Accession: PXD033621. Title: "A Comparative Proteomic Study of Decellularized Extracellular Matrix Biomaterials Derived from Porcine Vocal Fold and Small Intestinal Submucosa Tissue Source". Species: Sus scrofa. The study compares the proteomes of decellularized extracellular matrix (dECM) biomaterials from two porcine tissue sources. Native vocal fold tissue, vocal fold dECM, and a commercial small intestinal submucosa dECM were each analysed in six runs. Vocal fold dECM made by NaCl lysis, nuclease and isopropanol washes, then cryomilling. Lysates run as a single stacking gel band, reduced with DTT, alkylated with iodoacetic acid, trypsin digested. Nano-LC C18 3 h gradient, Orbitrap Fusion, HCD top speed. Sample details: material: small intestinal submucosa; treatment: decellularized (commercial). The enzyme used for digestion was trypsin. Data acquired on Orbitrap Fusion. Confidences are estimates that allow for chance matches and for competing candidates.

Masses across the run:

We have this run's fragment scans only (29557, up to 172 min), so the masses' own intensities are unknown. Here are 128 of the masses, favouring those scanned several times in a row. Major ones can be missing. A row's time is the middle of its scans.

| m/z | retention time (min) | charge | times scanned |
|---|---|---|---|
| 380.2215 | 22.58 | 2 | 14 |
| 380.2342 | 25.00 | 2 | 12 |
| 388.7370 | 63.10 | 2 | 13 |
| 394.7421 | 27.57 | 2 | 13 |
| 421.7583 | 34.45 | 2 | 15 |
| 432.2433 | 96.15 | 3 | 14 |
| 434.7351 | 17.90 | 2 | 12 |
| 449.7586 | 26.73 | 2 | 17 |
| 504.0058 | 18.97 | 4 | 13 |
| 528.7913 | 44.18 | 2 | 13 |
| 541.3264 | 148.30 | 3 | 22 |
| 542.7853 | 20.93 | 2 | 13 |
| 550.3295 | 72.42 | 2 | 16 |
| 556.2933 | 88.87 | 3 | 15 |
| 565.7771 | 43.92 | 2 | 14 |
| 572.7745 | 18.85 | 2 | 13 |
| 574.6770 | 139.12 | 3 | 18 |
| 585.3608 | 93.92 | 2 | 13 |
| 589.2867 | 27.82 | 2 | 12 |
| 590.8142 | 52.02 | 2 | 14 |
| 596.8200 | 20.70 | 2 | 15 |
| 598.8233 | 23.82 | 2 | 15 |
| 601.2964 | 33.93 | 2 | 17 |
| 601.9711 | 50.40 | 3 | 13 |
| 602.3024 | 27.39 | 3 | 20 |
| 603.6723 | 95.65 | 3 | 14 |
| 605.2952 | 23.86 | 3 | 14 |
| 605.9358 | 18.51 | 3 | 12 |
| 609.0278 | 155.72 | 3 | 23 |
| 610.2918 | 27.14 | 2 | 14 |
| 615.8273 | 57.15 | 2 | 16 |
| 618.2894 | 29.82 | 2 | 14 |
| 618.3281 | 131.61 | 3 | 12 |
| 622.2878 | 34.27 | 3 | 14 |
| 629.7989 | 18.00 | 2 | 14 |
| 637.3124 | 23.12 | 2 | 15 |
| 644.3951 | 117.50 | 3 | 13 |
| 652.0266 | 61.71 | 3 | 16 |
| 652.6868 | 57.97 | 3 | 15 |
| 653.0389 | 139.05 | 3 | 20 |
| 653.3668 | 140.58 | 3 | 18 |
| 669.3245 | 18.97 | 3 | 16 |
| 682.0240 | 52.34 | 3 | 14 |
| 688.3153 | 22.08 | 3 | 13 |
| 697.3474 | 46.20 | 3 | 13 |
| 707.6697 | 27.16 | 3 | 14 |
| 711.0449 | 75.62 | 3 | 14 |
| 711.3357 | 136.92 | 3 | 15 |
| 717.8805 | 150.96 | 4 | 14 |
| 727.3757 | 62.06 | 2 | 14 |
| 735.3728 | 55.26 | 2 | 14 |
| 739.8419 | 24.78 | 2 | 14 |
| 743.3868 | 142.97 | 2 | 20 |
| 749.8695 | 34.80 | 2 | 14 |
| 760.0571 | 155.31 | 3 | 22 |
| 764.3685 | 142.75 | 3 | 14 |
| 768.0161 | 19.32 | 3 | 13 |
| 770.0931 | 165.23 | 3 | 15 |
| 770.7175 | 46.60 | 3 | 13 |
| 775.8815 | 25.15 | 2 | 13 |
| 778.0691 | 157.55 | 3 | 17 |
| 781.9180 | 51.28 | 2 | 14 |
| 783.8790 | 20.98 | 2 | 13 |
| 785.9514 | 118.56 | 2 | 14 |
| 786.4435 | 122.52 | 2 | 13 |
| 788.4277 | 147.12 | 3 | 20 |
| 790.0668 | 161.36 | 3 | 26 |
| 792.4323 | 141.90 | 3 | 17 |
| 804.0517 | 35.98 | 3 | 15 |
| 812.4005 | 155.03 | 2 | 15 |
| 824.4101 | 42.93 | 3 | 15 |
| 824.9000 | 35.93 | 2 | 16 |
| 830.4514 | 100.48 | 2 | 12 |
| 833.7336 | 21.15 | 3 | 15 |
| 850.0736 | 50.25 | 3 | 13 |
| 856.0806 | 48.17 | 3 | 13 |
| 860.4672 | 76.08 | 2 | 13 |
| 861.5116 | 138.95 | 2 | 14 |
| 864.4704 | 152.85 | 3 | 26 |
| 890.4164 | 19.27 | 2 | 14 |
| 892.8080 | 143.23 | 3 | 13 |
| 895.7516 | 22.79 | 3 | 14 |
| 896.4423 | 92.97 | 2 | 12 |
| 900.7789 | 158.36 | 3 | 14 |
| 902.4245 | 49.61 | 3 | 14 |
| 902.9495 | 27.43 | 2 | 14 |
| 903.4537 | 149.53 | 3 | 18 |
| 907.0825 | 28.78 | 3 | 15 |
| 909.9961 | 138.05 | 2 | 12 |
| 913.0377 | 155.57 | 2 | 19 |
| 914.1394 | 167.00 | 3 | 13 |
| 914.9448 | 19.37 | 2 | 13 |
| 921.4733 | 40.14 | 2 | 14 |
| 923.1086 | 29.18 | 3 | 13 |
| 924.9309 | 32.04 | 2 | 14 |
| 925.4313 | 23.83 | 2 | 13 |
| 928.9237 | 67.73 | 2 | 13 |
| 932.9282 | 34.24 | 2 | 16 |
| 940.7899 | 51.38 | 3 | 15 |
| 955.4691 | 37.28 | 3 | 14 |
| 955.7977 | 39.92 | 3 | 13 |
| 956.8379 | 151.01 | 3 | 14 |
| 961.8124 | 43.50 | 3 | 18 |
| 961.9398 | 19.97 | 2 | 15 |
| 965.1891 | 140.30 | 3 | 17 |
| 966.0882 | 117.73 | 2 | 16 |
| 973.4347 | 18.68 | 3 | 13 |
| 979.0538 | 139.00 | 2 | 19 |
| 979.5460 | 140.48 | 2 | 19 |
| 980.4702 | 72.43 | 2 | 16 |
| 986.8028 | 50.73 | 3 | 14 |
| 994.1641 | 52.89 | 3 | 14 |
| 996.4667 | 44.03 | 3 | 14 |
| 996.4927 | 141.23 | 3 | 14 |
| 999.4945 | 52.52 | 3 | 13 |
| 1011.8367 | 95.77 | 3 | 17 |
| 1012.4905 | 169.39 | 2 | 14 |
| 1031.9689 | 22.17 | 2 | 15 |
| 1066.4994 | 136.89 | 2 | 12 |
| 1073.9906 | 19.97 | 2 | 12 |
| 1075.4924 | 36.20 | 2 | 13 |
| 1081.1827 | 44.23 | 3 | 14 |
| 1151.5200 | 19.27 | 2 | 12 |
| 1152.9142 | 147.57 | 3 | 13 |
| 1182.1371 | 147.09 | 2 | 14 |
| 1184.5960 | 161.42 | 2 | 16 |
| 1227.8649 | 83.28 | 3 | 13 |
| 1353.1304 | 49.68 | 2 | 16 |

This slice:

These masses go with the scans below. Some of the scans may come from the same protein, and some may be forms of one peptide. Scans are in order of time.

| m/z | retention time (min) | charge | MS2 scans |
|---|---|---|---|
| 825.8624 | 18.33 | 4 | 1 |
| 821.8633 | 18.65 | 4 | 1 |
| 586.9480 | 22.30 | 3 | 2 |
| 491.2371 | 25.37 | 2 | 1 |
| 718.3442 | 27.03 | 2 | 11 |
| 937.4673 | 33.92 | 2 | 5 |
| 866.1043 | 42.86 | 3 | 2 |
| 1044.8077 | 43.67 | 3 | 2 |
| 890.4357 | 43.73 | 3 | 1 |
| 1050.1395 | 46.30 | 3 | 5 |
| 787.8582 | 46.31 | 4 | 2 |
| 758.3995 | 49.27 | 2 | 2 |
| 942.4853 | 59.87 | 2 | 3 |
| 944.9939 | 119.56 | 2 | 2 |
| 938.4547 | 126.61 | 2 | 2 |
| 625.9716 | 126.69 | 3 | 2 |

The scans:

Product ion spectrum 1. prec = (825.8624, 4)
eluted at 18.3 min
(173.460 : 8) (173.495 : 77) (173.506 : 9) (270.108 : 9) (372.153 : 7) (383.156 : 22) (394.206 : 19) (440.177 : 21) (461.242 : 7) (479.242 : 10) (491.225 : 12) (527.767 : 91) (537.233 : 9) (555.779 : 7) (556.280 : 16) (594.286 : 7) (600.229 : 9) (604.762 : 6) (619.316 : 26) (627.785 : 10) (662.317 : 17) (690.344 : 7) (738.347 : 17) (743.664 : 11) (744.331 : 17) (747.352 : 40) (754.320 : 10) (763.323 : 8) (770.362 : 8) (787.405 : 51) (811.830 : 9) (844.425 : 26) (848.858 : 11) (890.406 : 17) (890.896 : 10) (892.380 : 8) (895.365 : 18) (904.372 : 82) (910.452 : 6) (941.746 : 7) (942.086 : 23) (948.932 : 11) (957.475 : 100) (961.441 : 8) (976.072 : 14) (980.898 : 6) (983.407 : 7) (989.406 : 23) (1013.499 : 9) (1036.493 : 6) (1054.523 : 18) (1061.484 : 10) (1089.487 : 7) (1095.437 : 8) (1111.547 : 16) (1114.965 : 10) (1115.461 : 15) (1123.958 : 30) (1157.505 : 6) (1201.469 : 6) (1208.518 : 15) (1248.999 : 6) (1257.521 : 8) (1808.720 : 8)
Peak identities: 461.242 = y4 | 619.316 = y6 +GT | 787.405 = y8 +PA | 394.206 = y8++ | 844.425 = y9 +G | 957.475 = y10 +P(ox) | 479.242 = y10++ | 1054.523 = y11 +P | 527.767 = y11++ | 1111.547 = y12 +G | 556.280 = y12++ | 662.317 = y14++ +PD | 747.352 = y16++ +P(ox)G | 1208.518 = b14 | 604.762 = b14++ | 754.320 = b17++ +P(ox)GE | 811.830 = b18++ +D | 904.372 = b20++ +GQ | 989.406 = b22++ +P(ox)G | 1095.437 = b24++ +PD | 1123.958 = b25++ +G | 1257.521 = b28++ +PP(ox)G | 738.347 = y16-H2O++ | 491.225 = b6-H2O | 895.365 = b20-H2O++ | 980.898 = b22-NH3++ | 1248.999 = b28-NH3++ | 270.108 = internal GPD | 383.156 = internal P(ox)GPD | 440.177 = internal P(ox)GPDG | 537.233 = internal P(ox)GPDGP | 600.229 = internal P(ox)GEDGQ
Top candidate: GP(ox)AGPP(ox)GGP(ox)GDKGDP(ox)GEDGQP(ox)GPDGPP(ox)GPAGTTGQR, speculative; GPAGP(ox)P(ox)GGP(ox)GDKGDP(ox)GEDGQP(ox)GPDGPP(ox)GPAGTTGQR, speculative
The site of the modification is ambiguous.
Protein: Collagen type V alpha 2 chain (COL5A2, A0A8D0XNT6), if the peptide is right

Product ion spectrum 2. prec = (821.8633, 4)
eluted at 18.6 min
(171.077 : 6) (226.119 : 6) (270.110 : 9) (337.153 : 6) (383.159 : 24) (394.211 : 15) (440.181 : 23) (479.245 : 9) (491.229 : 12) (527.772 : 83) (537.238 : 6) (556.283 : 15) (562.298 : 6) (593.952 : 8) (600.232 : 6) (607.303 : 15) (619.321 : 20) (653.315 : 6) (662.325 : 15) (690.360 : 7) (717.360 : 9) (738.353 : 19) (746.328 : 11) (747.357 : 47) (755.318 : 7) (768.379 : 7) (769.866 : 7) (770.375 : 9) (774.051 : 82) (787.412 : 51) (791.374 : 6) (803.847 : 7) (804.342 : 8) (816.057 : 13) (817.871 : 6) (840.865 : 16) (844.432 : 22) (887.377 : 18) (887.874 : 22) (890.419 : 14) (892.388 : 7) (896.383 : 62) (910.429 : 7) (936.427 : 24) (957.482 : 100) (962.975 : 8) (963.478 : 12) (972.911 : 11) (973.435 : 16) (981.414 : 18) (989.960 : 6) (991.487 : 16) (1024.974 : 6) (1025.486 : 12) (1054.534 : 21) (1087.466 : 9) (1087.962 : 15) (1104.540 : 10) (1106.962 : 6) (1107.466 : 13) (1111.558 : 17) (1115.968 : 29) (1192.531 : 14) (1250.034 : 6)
Peak identities: 562.298 = y5 | 619.321 = y6 +G | 690.360 = y7 +A | 787.412 = y8 +P | 394.211 = y8++ | 844.432 = y9 +G | 957.482 = y10 +P(ox) | 479.245 = y10++ | 1054.534 = y11 +P | 527.772 = y11++ | 1111.558 = y12 +G | 556.283 = y12++ | 662.325 = y14++ +PD | 747.357 = y16++ +P(ox)G | 226.119 = b3 +GPA | 892.388 = b11 | 1192.531 = b14 +KGD | 746.328 = b17++ +P(ox)GE | 803.847 = b18++ +D | 896.383 = b20++ +GQ | 981.414 = b22++ +P(ox)G | 1087.466 = b24++ +PD | 1115.968 = b25++ +G | 653.315 = y14-H2O++ | 738.353 = y16-H2O++ | 491.229 = b6-H2O | 887.377 = b20-H2O++ | 887.874 = b20-NH3++ | 972.911 = b22-NH3++ | 1106.962 = b25-H2O++ | 1107.466 = b25-NH3++ | 171.077 = internal GP(ox) | 270.110 = internal PGD | 383.159 = internal P(ox)GPD | 440.181 = internal P(ox)GPDG | 537.238 = internal P(ox)GPDGP | 600.232 = internal P(ox)GEDGQ | 804.342 = b18++ M+1 | 1087.962 = b24++ M+1
Top candidate: GPAGP(ox)P(ox)GGPGDKGDP(ox)GEDGQP(ox)GPDGPP(ox)GPAGTTGQR, speculative; GP(ox)AGPP(ox)GGPGDKGDP(ox)GEDGQP(ox)GPDGPP(ox)GPAGTTGQR, speculative; GPAGP(ox)PGGP(ox)GDKGDP(ox)GEDGQP(ox)GPDGPP(ox)GPAGTTGQR, speculative; GP(ox)AGPPGGP(ox)GDKGDP(ox)GEDGQP(ox)GPDGPP(ox)GPAGTTGQR, speculative
The site of the modification is ambiguous.
Protein: Collagen type V alpha 2 chain (COL5A2, A0A8D0XNT6), if the peptide is right

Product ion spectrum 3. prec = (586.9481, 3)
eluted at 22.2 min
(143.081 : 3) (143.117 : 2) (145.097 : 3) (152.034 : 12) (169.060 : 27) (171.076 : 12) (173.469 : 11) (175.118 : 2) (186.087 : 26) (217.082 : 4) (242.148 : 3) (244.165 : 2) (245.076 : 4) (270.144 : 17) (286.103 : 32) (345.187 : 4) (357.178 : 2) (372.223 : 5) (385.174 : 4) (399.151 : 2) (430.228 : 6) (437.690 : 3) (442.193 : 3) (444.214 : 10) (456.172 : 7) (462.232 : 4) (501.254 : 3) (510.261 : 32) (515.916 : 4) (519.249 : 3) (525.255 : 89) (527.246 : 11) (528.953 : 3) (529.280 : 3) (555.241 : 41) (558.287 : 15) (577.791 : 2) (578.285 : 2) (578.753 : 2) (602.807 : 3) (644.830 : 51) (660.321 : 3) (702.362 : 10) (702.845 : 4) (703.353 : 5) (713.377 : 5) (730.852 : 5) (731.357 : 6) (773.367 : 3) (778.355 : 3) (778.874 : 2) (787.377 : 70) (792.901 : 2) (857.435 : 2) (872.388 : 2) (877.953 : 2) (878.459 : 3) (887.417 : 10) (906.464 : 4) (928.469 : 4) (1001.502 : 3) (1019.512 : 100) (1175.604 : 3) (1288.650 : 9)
Peak identities: nothing assigned
Top candidate: no peptide assigned

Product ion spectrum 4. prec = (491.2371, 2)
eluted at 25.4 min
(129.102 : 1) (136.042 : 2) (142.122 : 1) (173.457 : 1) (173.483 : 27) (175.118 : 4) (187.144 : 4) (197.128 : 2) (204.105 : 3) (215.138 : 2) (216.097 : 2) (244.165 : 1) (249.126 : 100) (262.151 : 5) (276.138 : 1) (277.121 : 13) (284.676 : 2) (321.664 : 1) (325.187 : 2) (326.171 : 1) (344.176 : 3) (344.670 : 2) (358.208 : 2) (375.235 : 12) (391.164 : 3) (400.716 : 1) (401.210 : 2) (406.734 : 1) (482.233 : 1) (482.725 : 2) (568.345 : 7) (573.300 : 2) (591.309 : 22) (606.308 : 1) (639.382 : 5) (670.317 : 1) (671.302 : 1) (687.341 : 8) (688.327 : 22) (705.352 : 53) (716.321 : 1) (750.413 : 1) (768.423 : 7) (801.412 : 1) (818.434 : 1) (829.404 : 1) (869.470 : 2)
Peak identities: 175.118 = y1 +R | 262.151 = y2 +S | 375.235 = y3 +L | 591.309 = y5 +TD | 705.352 = y6 +N | 818.434 = y7 +L | 277.121 = b2 +M(diox)L | 391.164 = b3 +N | 358.208 = y3-NH3 | 573.300 = y5-H2O | 687.341 = y6-H2O | 688.327 = y6-NH3 | 344.176 = y6-H2O++ | 344.670 = y6-NH3++ | 801.412 = y7-NH3 | 400.716 = y7-H2O++ | 401.210 = y7-NH3++ | 136.042 = a1 | 249.126 = a2 | 482.233 = parent-H2O++ | 482.725 = parent-NH3++ | 216.097 = internal NT
Top candidate: M(diox)LNTDLSR, good
Protein: Large ribosomal subunit protein uL4 (RPL4, A0A8D0MVI8)

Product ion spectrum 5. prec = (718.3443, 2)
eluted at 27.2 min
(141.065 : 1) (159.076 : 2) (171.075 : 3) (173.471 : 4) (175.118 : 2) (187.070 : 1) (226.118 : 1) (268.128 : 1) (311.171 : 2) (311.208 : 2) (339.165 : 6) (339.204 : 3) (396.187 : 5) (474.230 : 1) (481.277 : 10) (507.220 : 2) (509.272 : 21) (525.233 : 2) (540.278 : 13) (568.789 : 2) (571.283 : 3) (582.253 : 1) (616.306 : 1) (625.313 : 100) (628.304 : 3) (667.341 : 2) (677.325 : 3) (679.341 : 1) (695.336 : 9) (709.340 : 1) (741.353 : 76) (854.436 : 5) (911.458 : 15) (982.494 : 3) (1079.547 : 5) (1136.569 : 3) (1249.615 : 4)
Peak identities: nothing assigned
Top candidate: none found

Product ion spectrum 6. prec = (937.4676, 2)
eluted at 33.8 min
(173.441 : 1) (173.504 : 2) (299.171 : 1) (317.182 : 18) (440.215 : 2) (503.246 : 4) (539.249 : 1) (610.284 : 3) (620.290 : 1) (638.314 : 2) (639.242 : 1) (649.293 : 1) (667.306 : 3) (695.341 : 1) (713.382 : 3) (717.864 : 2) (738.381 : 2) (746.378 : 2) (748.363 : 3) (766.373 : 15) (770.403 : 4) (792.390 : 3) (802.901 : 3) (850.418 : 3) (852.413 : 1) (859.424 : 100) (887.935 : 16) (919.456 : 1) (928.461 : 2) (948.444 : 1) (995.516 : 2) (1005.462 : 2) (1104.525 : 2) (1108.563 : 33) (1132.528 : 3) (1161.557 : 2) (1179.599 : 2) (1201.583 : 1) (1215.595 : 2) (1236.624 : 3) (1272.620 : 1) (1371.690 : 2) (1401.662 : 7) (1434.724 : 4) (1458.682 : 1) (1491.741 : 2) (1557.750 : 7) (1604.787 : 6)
Peak identities: 317.182 = y3 +P(ox)GK | 503.246 = y5 +GE | 713.382 = y7 +PL | 770.403 = y8 +G | 995.516 = y11 +GPA | 1108.563 = y12 +P(ox) | 1179.599 = y13 +A | 1236.624 = y14 +G | 1434.724 = y16 +PT | 717.864 = y16++ | 1491.741 = y17 +G | 746.378 = y17++ | 1604.787 = y18 +P(ox) | 802.901 = y18++ | 859.424 = y19++ +P(ox) | 887.935 = y20++ +G | 440.215 = b5 | 638.314 = b7 +PT | 695.341 = b8 +G | 766.373 = b9 +A | 1104.525 = b13 | 1161.557 = b14 +G | 1371.690 = b16 +PL | 1557.750 = b18 +GE | 299.171 = y3-H2O | 850.418 = y19-H2O++ | 748.363 = b9-H2O | 738.381 = a9 | 928.461 = parent-H2O++ | 539.249 = internal P(ox)P(ox)GPTG
Top candidate: VGP(ox)P(ox)GPTGAP(ox)GPAGPLGEP(ox)GK, fair
Protein: Collagen type V alpha 2 chain (COL5A2, A0A8D0XNT6), if the peptide is right

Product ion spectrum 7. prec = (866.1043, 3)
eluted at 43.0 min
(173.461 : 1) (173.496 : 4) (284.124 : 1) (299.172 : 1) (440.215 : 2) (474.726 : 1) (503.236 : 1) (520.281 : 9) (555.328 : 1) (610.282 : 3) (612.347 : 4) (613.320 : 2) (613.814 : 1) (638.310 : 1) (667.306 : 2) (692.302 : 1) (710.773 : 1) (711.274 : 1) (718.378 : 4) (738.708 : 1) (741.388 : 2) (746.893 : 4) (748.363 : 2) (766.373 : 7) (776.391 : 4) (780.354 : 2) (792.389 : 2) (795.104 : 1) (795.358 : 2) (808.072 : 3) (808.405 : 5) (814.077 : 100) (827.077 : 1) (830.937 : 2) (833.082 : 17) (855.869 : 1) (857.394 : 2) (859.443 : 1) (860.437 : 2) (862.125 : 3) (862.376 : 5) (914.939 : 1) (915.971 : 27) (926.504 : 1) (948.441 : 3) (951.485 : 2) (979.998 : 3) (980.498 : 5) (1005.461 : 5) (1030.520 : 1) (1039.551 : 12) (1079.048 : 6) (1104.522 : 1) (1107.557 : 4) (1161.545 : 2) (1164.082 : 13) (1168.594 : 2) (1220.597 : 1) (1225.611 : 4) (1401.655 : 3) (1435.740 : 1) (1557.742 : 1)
Peak identities: 555.328 = y5 | 612.347 = y6 +G | 741.388 = y7 +E | 926.504 = y9 +GK | 1039.551 = y10 +P(ox) | 520.281 = y10++ | 1168.594 = y11 +E | 1225.611 = y12 +G | 613.320 = y12++ | 1435.740 = y14 +PL | 718.378 = y14++ | 746.893 = y15++ +G | 830.937 = y17++ +PA | 859.443 = y18++ +G | 915.971 = y19++ +P(ox) | 951.485 = y20++ +A | 979.998 = y21++ +G | 1030.520 = y22++ +T | 1079.048 = y23++ +P | 1107.557 = y24++ +G | 1164.082 = y25++ +P(ox) | 776.391 = y25+++ | 1220.597 = y26++ +P(ox) | 814.077 = y26+++ | 833.082 = y27+++ +G | 440.215 = b5 | 638.310 = b7 +PT | 766.373 = b9 +GA | 1104.522 = b13 | 1161.545 = b14 +G | 1557.742 = b18 | 748.363 = b9-H2O | 860.437 = parent-NH3+++ | 284.124 = internal GP(ox)P(ox) | 299.172 = internal P(ox)GK | 980.498 = y21++ M+1
Top candidate: VGP(ox)P(ox)GPTGAP(ox)GPAGPLGEP(ox)GKEGPP(ox)GLR, fair
Protein: Collagen type V alpha 2 chain (COL5A2, A0A8D0XNT6), if the peptide is right

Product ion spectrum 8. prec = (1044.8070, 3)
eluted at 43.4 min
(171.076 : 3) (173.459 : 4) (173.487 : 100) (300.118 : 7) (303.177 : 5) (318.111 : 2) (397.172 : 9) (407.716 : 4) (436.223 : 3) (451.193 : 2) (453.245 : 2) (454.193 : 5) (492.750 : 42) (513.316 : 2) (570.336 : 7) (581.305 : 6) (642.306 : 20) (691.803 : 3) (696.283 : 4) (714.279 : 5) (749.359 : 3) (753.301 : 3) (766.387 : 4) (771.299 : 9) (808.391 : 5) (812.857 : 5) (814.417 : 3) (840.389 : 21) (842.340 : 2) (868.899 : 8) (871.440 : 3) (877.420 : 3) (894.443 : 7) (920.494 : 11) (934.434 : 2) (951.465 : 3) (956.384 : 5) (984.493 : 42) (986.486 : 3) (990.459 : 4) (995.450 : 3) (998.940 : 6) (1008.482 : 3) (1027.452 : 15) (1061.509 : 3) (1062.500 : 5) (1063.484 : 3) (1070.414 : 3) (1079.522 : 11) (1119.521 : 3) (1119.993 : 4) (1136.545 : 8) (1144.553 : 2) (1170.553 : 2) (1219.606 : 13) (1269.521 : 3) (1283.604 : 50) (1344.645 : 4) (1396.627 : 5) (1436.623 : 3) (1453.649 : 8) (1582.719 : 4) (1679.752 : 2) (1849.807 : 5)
Peak identities: 303.177 = y3 +GAR | 513.316 = y5 +PI | 570.336 = y6 +G | 814.417 = y8 +PM(ox) | 407.716 = y8++ | 871.440 = y9 +G | 436.223 = y9++ | 984.493 = y10 +P(ox) | 492.750 = y10++ | 1170.553 = y12 +GE | 1283.604 = y13 +P(ox) | 642.306 = y13++ | 1582.719 = y16 +P(ox)GE | 840.389 = y17++ +P | 868.899 = y18++ +G | 998.940 = y20++ +P(ox)M(ox) | 1027.452 = y21++ +G | 1119.993 = y24++ +GGA | 453.245 = b5 | 581.305 = b6 +Q | 766.387 = b8 +GQ | 894.443 = b9 +Q | 951.465 = b10 +G | 1008.482 = b11 +G | 1079.522 = b12 +A | 1136.545 = b13 +G | 1396.627 = b15 +P(ox)M(ox) | 1453.649 = b16 +G | 1849.807 = b20 | 920.494 = y10-CH4SO | 1219.606 = y13-CH4SO | 808.391 = y17-CH4SO++ | 995.450 = y21-CH4SO++ | 749.359 = b8-NH3 | 877.420 = b9-NH3 | 934.434 = b10-NH3 | 1061.509 = b12-H2O | 1062.500 = b12-NH3 | 1119.521 = b13-NH3 | 1436.623 = b16-NH3 | 171.076 = internal GP(ox) | 300.118 = internal P(ox)GE | 318.111 = internal GP(ox)M(ox) | 397.172 = internal PP(ox)GE
Top candidate: GPQGLQGQQGGAGP(ox)M(ox)GPP(ox)GEP(ox)GEP(ox)GPM(ox)GPIGAR, fair; GPQGLQGQQGGAGP(ox)M(ox)GPP(ox)GEP(ox)GEP(ox)GP(ox)MGPIGAR, speculative
The site of the modification is ambiguous.
Protein: Collagen type V alpha 2 chain (COL5A2, A0A8D0XNT6), if the peptide is right

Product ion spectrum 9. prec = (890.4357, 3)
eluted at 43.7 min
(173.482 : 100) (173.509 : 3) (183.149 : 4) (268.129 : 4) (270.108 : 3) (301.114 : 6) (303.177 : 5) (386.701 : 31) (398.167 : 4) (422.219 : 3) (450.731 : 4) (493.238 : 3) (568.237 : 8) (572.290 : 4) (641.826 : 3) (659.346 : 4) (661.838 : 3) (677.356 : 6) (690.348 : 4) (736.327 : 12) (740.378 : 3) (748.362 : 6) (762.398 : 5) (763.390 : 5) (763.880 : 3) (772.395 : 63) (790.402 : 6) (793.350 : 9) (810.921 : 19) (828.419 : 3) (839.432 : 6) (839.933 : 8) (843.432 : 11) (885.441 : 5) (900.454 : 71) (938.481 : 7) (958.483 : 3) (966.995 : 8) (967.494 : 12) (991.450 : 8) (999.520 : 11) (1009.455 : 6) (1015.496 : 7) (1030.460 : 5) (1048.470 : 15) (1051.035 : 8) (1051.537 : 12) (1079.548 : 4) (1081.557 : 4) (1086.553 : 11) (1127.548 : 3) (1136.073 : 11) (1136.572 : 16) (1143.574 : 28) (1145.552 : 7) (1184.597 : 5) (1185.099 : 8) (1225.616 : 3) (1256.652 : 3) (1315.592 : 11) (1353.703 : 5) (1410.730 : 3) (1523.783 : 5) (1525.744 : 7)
Peak identities: 772.395 = y7 | 386.701 = y7++ | 885.441 = y8 +P(ox) | 1225.616 = y12 | 1523.783 = y15 +GIQ | 762.398 = y15++ | 828.419 = y25+++ | 1009.455 = b11 | 991.450 = b11-H2O
Top candidate: GEAGP(ox)KGEP(ox)GPHGIQGP(ox)IGP(ox)PGEEGKR, speculative; GEAGPKGEP(ox)GP(ox)HGIQGP(ox)IGP(ox)PGEEGKR, speculative
The site of the modification is ambiguous.
Protein: Collagen type V alpha 2 chain (COL5A2, A0A8D0XNT6), if the peptide is right

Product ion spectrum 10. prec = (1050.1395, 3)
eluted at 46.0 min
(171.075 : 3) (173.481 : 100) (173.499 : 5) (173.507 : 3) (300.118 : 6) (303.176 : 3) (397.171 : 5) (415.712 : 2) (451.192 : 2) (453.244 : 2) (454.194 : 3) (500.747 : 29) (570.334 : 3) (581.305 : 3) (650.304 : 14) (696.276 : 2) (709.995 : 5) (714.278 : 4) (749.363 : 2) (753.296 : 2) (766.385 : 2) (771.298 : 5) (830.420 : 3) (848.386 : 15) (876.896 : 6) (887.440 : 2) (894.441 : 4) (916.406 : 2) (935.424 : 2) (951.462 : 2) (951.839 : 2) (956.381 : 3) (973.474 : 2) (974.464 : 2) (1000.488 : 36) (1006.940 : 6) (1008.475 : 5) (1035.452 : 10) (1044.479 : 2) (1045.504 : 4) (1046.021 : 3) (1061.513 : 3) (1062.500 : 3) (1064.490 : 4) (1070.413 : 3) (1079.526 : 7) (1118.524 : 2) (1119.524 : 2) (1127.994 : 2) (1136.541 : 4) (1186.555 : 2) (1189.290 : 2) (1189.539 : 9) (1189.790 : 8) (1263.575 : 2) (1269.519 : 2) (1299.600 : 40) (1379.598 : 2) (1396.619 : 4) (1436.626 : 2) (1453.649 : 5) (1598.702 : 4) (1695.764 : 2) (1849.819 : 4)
Peak identities: 303.176 = y3 +GAR | 570.334 = y6 +GPI | 830.420 = y8 +P(ox)M(ox) | 415.712 = y8++ | 887.440 = y9 +G | 1000.488 = y10 +P(ox) | 500.747 = y10++ | 1186.555 = y12 +GE | 1299.600 = y13 +P(ox) | 650.304 = y13++ | 1598.702 = y16 +P(ox)GE | 1695.764 = y17 +P | 848.386 = y17++ | 876.896 = y18++ +G | 1006.940 = y20++ +P(ox)M(ox) | 1035.452 = y21++ +G | 1127.994 = y24++ +GGA | 453.244 = b5 | 581.305 = b6 +Q | 766.385 = b8 +GQ | 894.441 = b9 +Q | 951.462 = b10 +G | 1008.475 = b11 +G | 1079.526 = b12 +A | 1136.541 = b13 +G | 1396.619 = b15 +P(ox)M(ox) | 1453.649 = b16 +G | 1849.819 = b20 | 749.363 = b8-NH3 | 1061.513 = b12-H2O | 1062.500 = b12-NH3 | 1118.524 = b13-H2O | 1119.524 = b13-NH3 | 1379.598 = b15-NH3 | 1436.626 = b16-NH3 | 171.075 = internal GP(ox) | 300.118 = internal P(ox)GE | 397.171 = internal PP(ox)GE
Top candidate: GPQGLQGQQGGAGP(ox)M(ox)GPP(ox)GEP(ox)GEP(ox)GP(ox)M(ox)GPIGAR, fair
Protein: Collagen type V alpha 2 chain (COL5A2, A0A8D0XNT6), if the peptide is right

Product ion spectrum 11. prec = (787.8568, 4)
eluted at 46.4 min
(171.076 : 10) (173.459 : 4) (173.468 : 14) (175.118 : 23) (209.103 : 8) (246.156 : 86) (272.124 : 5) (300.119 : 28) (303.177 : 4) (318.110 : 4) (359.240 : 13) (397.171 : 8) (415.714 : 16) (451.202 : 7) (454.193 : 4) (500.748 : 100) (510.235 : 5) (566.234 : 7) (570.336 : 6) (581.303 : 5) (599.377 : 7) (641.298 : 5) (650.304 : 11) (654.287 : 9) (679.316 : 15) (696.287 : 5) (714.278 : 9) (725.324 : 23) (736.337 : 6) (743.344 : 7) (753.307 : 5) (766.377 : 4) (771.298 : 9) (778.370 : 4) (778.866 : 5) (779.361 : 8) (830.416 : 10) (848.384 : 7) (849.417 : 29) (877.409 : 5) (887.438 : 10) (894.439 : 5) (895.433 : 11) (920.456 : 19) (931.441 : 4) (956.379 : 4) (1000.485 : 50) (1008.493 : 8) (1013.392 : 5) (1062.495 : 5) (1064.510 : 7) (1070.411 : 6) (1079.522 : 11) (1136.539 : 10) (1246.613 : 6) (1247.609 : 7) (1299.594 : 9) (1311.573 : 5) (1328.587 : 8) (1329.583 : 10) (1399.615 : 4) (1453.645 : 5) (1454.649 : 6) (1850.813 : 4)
Peak identities: 175.118 = y1 +R | 246.156 = y2 +A | 303.177 = y3 +G | 570.336 = y6 +GPI | 830.416 = y8 +P(ox)M(ox) | 415.714 = y8++ | 887.438 = y9 +G | 1000.485 = y10 +P(ox) | 500.748 = y10++ | 1299.594 = y13 +P(ox)GE | 650.304 = y13++ | 848.384 = y17++ | 581.303 = b6 | 766.377 = b8 +GQ | 894.439 = b9 +Q | 1008.493 = b11 +GG | 1079.522 = b12 +A | 1136.539 = b13 +G | 1453.645 = b16 +P(ox)M(ox)G | 641.298 = y13-H2O++ | 877.409 = b9-NH3 | 1062.495 = b12-NH3 | 171.076 = internal GP(ox) | 300.119 = internal P(ox)GE | 318.110 = internal GP(ox)M(ox) | 397.171 = internal PP(ox)GE | 1454.649 = b16 M+1
Top candidate: GPQGLQGQQGGAGP(ox)M(ox)GPP(ox)GEP(ox)GEP(ox)GP(ox)M(ox)GPIGAR, speculative
Protein: Collagen type V alpha 2 chain (COL5A2, A0A8D0XNT6), if the peptide is right

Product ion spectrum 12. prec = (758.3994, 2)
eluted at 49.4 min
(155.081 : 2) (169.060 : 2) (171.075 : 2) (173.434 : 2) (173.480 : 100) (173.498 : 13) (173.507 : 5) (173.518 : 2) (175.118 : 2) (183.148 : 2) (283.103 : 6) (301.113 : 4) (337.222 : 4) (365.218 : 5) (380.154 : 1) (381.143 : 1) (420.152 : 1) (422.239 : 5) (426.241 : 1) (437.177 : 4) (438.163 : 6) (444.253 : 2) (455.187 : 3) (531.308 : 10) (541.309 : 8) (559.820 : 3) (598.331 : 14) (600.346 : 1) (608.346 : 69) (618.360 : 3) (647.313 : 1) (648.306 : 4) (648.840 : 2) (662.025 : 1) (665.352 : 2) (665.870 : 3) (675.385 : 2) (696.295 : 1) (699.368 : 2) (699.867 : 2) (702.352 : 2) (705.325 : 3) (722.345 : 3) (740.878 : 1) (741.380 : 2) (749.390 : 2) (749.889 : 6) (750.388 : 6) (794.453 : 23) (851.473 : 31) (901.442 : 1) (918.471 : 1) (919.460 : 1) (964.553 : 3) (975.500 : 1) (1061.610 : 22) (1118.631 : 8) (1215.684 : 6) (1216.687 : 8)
Peak identities: 175.118 = y1 +R | 444.253 = y4 +P(ox)GV | 541.309 = y5 +P | 598.331 = y6 +G | 794.453 = y8 +PV | 851.473 = y9 +G | 426.241 = y9++ | 964.553 = y10 +L | 1061.610 = y11 +P | 531.308 = y11++ | 1118.631 = y12 +G | 559.820 = y12++ | 1215.684 = y13 +P | 608.346 = y13++ | 301.113 = b3 +EGN | 455.187 = b5 +PG | 722.345 = b8 +PLG | 918.471 = b10 +PV | 169.060 = b2-H2O | 283.103 = b3-H2O | 380.154 = b4-H2O | 381.143 = b4-NH3 | 437.177 = b5-H2O | 438.163 = b5-NH3 | 647.313 = b7-H2O | 705.325 = b8-NH3 | 901.442 = b10-NH3 | 749.390 = parent-H2O++ | 749.889 = parent-NH3++ | 155.081 = internal PG | 171.075 = internal P(ox)G | 365.218 = internal PGPL | 422.239 = internal PGPLG | 750.388 = parent-NH3++ M+1 | 1216.687 = y13 M+1
Top candidate: EGNPGPLGPVGPP(ox)GVR, fair
Protein: Collagen type V alpha 2 chain (COL5A2, A0A8D0XNT6), if the peptide is right

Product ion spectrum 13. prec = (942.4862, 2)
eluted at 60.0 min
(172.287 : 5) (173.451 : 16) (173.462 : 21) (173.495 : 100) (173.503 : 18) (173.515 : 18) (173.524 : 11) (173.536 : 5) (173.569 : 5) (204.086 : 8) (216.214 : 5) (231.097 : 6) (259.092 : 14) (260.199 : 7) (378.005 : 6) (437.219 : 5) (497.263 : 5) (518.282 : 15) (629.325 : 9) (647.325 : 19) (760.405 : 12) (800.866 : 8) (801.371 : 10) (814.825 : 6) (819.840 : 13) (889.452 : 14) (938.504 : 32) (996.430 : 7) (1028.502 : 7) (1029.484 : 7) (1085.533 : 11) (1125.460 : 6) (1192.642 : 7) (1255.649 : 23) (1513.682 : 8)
Peak identities: 938.504 = y10 | 1085.533 = y11 +M(ox) | 1255.649 = y13 +GL | 629.325 = b7
Top candidate: SGLGSQVGLM(ox)P(ox)GSVGPVGPR, speculative
Protein: Collagen type V alpha 2 chain (COL5A2, A0A8D0XNT6), if the peptide is right

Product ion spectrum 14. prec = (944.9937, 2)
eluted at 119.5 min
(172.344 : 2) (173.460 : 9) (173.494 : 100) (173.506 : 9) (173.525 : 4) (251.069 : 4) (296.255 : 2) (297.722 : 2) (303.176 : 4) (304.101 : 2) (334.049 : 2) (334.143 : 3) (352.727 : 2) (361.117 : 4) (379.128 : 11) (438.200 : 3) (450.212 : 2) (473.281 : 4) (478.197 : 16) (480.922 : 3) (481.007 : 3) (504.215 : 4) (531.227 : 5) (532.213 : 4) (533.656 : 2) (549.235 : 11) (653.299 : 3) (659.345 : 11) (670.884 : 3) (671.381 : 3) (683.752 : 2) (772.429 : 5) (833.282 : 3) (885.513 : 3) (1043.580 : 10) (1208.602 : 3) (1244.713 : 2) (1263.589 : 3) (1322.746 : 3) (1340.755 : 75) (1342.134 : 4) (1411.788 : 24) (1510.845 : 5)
Peak identities: 303.176 = y3 +GAR | 473.281 = y5 +AV | 659.345 = y7 +GE | 772.429 = y8 +I | 885.513 = y9 +L | 1043.580 = y11 +SA | 1340.755 = y14 +PSL | 670.884 = y14++ | 1411.788 = y15 +A | 1510.845 = y16 +V | 251.069 = b2 +M(diox)S | 379.128 = b3 +Q | 478.197 = b4 +V | 549.235 = b5 +A | 1322.746 = y14-H2O | 361.117 = b3-H2O | 531.227 = b5-H2O | 532.213 = b5-NH3 | 671.381 = y14++ M+1
Top candidate: M(diox)SQVAPSLSALIGEAVGAR, good
Protein: Nucleolar protein 56 (NOP56, A0A8D1UG99)

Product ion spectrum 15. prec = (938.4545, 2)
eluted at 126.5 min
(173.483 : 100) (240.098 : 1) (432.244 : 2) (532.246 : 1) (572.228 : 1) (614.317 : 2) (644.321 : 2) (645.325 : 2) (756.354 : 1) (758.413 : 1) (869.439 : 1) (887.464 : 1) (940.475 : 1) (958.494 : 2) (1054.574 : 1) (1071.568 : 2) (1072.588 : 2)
Peak identities: 532.246 = b5 | 645.325 = b6 +L | 758.413 = b7 +L | 887.464 = b8 +E | 958.494 = b9 +A | 1071.568 = b10 +L | 869.439 = b8-H2O | 940.475 = b9-H2O
Top candidate: TP(ox)M(ox)GLLLEALGQEQEAGS, speculative
Protein: PRA1 family protein (PRAF2, A0A4X1T6F4), if the peptide is right

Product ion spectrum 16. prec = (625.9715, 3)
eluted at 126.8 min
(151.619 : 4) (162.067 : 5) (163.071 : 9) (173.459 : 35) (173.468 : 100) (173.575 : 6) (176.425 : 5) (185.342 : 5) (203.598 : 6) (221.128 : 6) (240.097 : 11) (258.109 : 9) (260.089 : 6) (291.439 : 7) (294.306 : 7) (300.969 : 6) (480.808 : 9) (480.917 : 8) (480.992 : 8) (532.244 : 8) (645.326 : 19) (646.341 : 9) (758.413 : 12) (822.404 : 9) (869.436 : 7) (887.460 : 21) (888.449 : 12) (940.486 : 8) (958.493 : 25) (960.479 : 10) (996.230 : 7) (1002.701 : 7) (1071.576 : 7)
Peak identities: 163.071 = y2 +GS | 532.244 = b5 | 645.326 = b6 +L | 758.413 = b7 +L | 887.460 = b8 +E | 958.493 = b9 +A | 1071.576 = b10 +L | 869.436 = b8-H2O | 940.486 = b9-H2O | 240.097 = internal EAG-H2O | 258.109 = internal EAG
Top candidate: TPM(diox)GLLLEALGQEQEAGS, speculative
Protein: PRA1 family protein (PRAF2, A0A4X1T6F4), if the peptide is right

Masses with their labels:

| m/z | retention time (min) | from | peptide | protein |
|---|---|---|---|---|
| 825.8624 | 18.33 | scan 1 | GP(ox)AGPP(ox)GGP(ox)GDKGDP(ox)GEDGQP(ox)GPDGPP(ox)GPAGTTGQR (only a guess) | COL5A2, if the peptide is right |
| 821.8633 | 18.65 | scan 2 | GPAGP(ox)P(ox)GGPGDKGDP(ox)GEDGQP(ox)GPDGPP(ox)GPAGTTGQR (only a guess) | COL5A2, if the peptide is right |
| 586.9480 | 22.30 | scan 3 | unknown | - |
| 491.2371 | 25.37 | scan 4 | M(diox)LNTDLSR | RPL4 |
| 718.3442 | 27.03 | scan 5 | unknown | - |
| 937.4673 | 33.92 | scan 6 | VGP(ox)P(ox)GPTGAP(ox)GPAGPLGEP(ox)GK (uncertain) | COL5A2, if the peptide is right |
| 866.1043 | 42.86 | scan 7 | VGP(ox)P(ox)GPTGAP(ox)GPAGPLGEP(ox)GKEGPP(ox)GLR (uncertain) | COL5A2, if the peptide is right |
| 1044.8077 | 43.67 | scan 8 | GPQGLQGQQGGAGP(ox)M(ox)GPP(ox)GEP(ox)GEP(ox)GPM(ox)GPIGAR (uncertain) | COL5A2, if the peptide is right |
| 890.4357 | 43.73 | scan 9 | GEAGP(ox)KGEP(ox)GPHGIQGP(ox)IGP(ox)PGEEGKR (only a guess) | COL5A2, if the peptide is right |
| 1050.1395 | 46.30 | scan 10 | GPQGLQGQQGGAGP(ox)M(ox)GPP(ox)GEP(ox)GEP(ox)GP(ox)M(ox)GPIGAR (uncertain) | COL5A2, if the peptide is right |
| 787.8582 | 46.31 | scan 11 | GPQGLQGQQGGAGP(ox)M(ox)GPP(ox)GEP(ox)GEP(ox)GP(ox)M(ox)GPIGAR (only a guess) | COL5A2, if the peptide is right |
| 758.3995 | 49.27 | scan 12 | EGNPGPLGPVGPP(ox)GVR (uncertain) | COL5A2, if the peptide is right |
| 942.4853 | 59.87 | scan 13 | SGLGSQVGLM(ox)P(ox)GSVGPVGPR (only a guess) | COL5A2, if the peptide is right |
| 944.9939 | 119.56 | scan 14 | M(diox)SQVAPSLSALIGEAVGAR | NOP56 |
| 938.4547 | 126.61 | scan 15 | TP(ox)M(ox)GLLLEALGQEQEAGS (only a guess) | PRAF2, if the peptide is right |
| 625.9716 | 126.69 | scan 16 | TPM(diox)GLLLEALGQEQEAGS (only a guess) | PRAF2, if the peptide is right |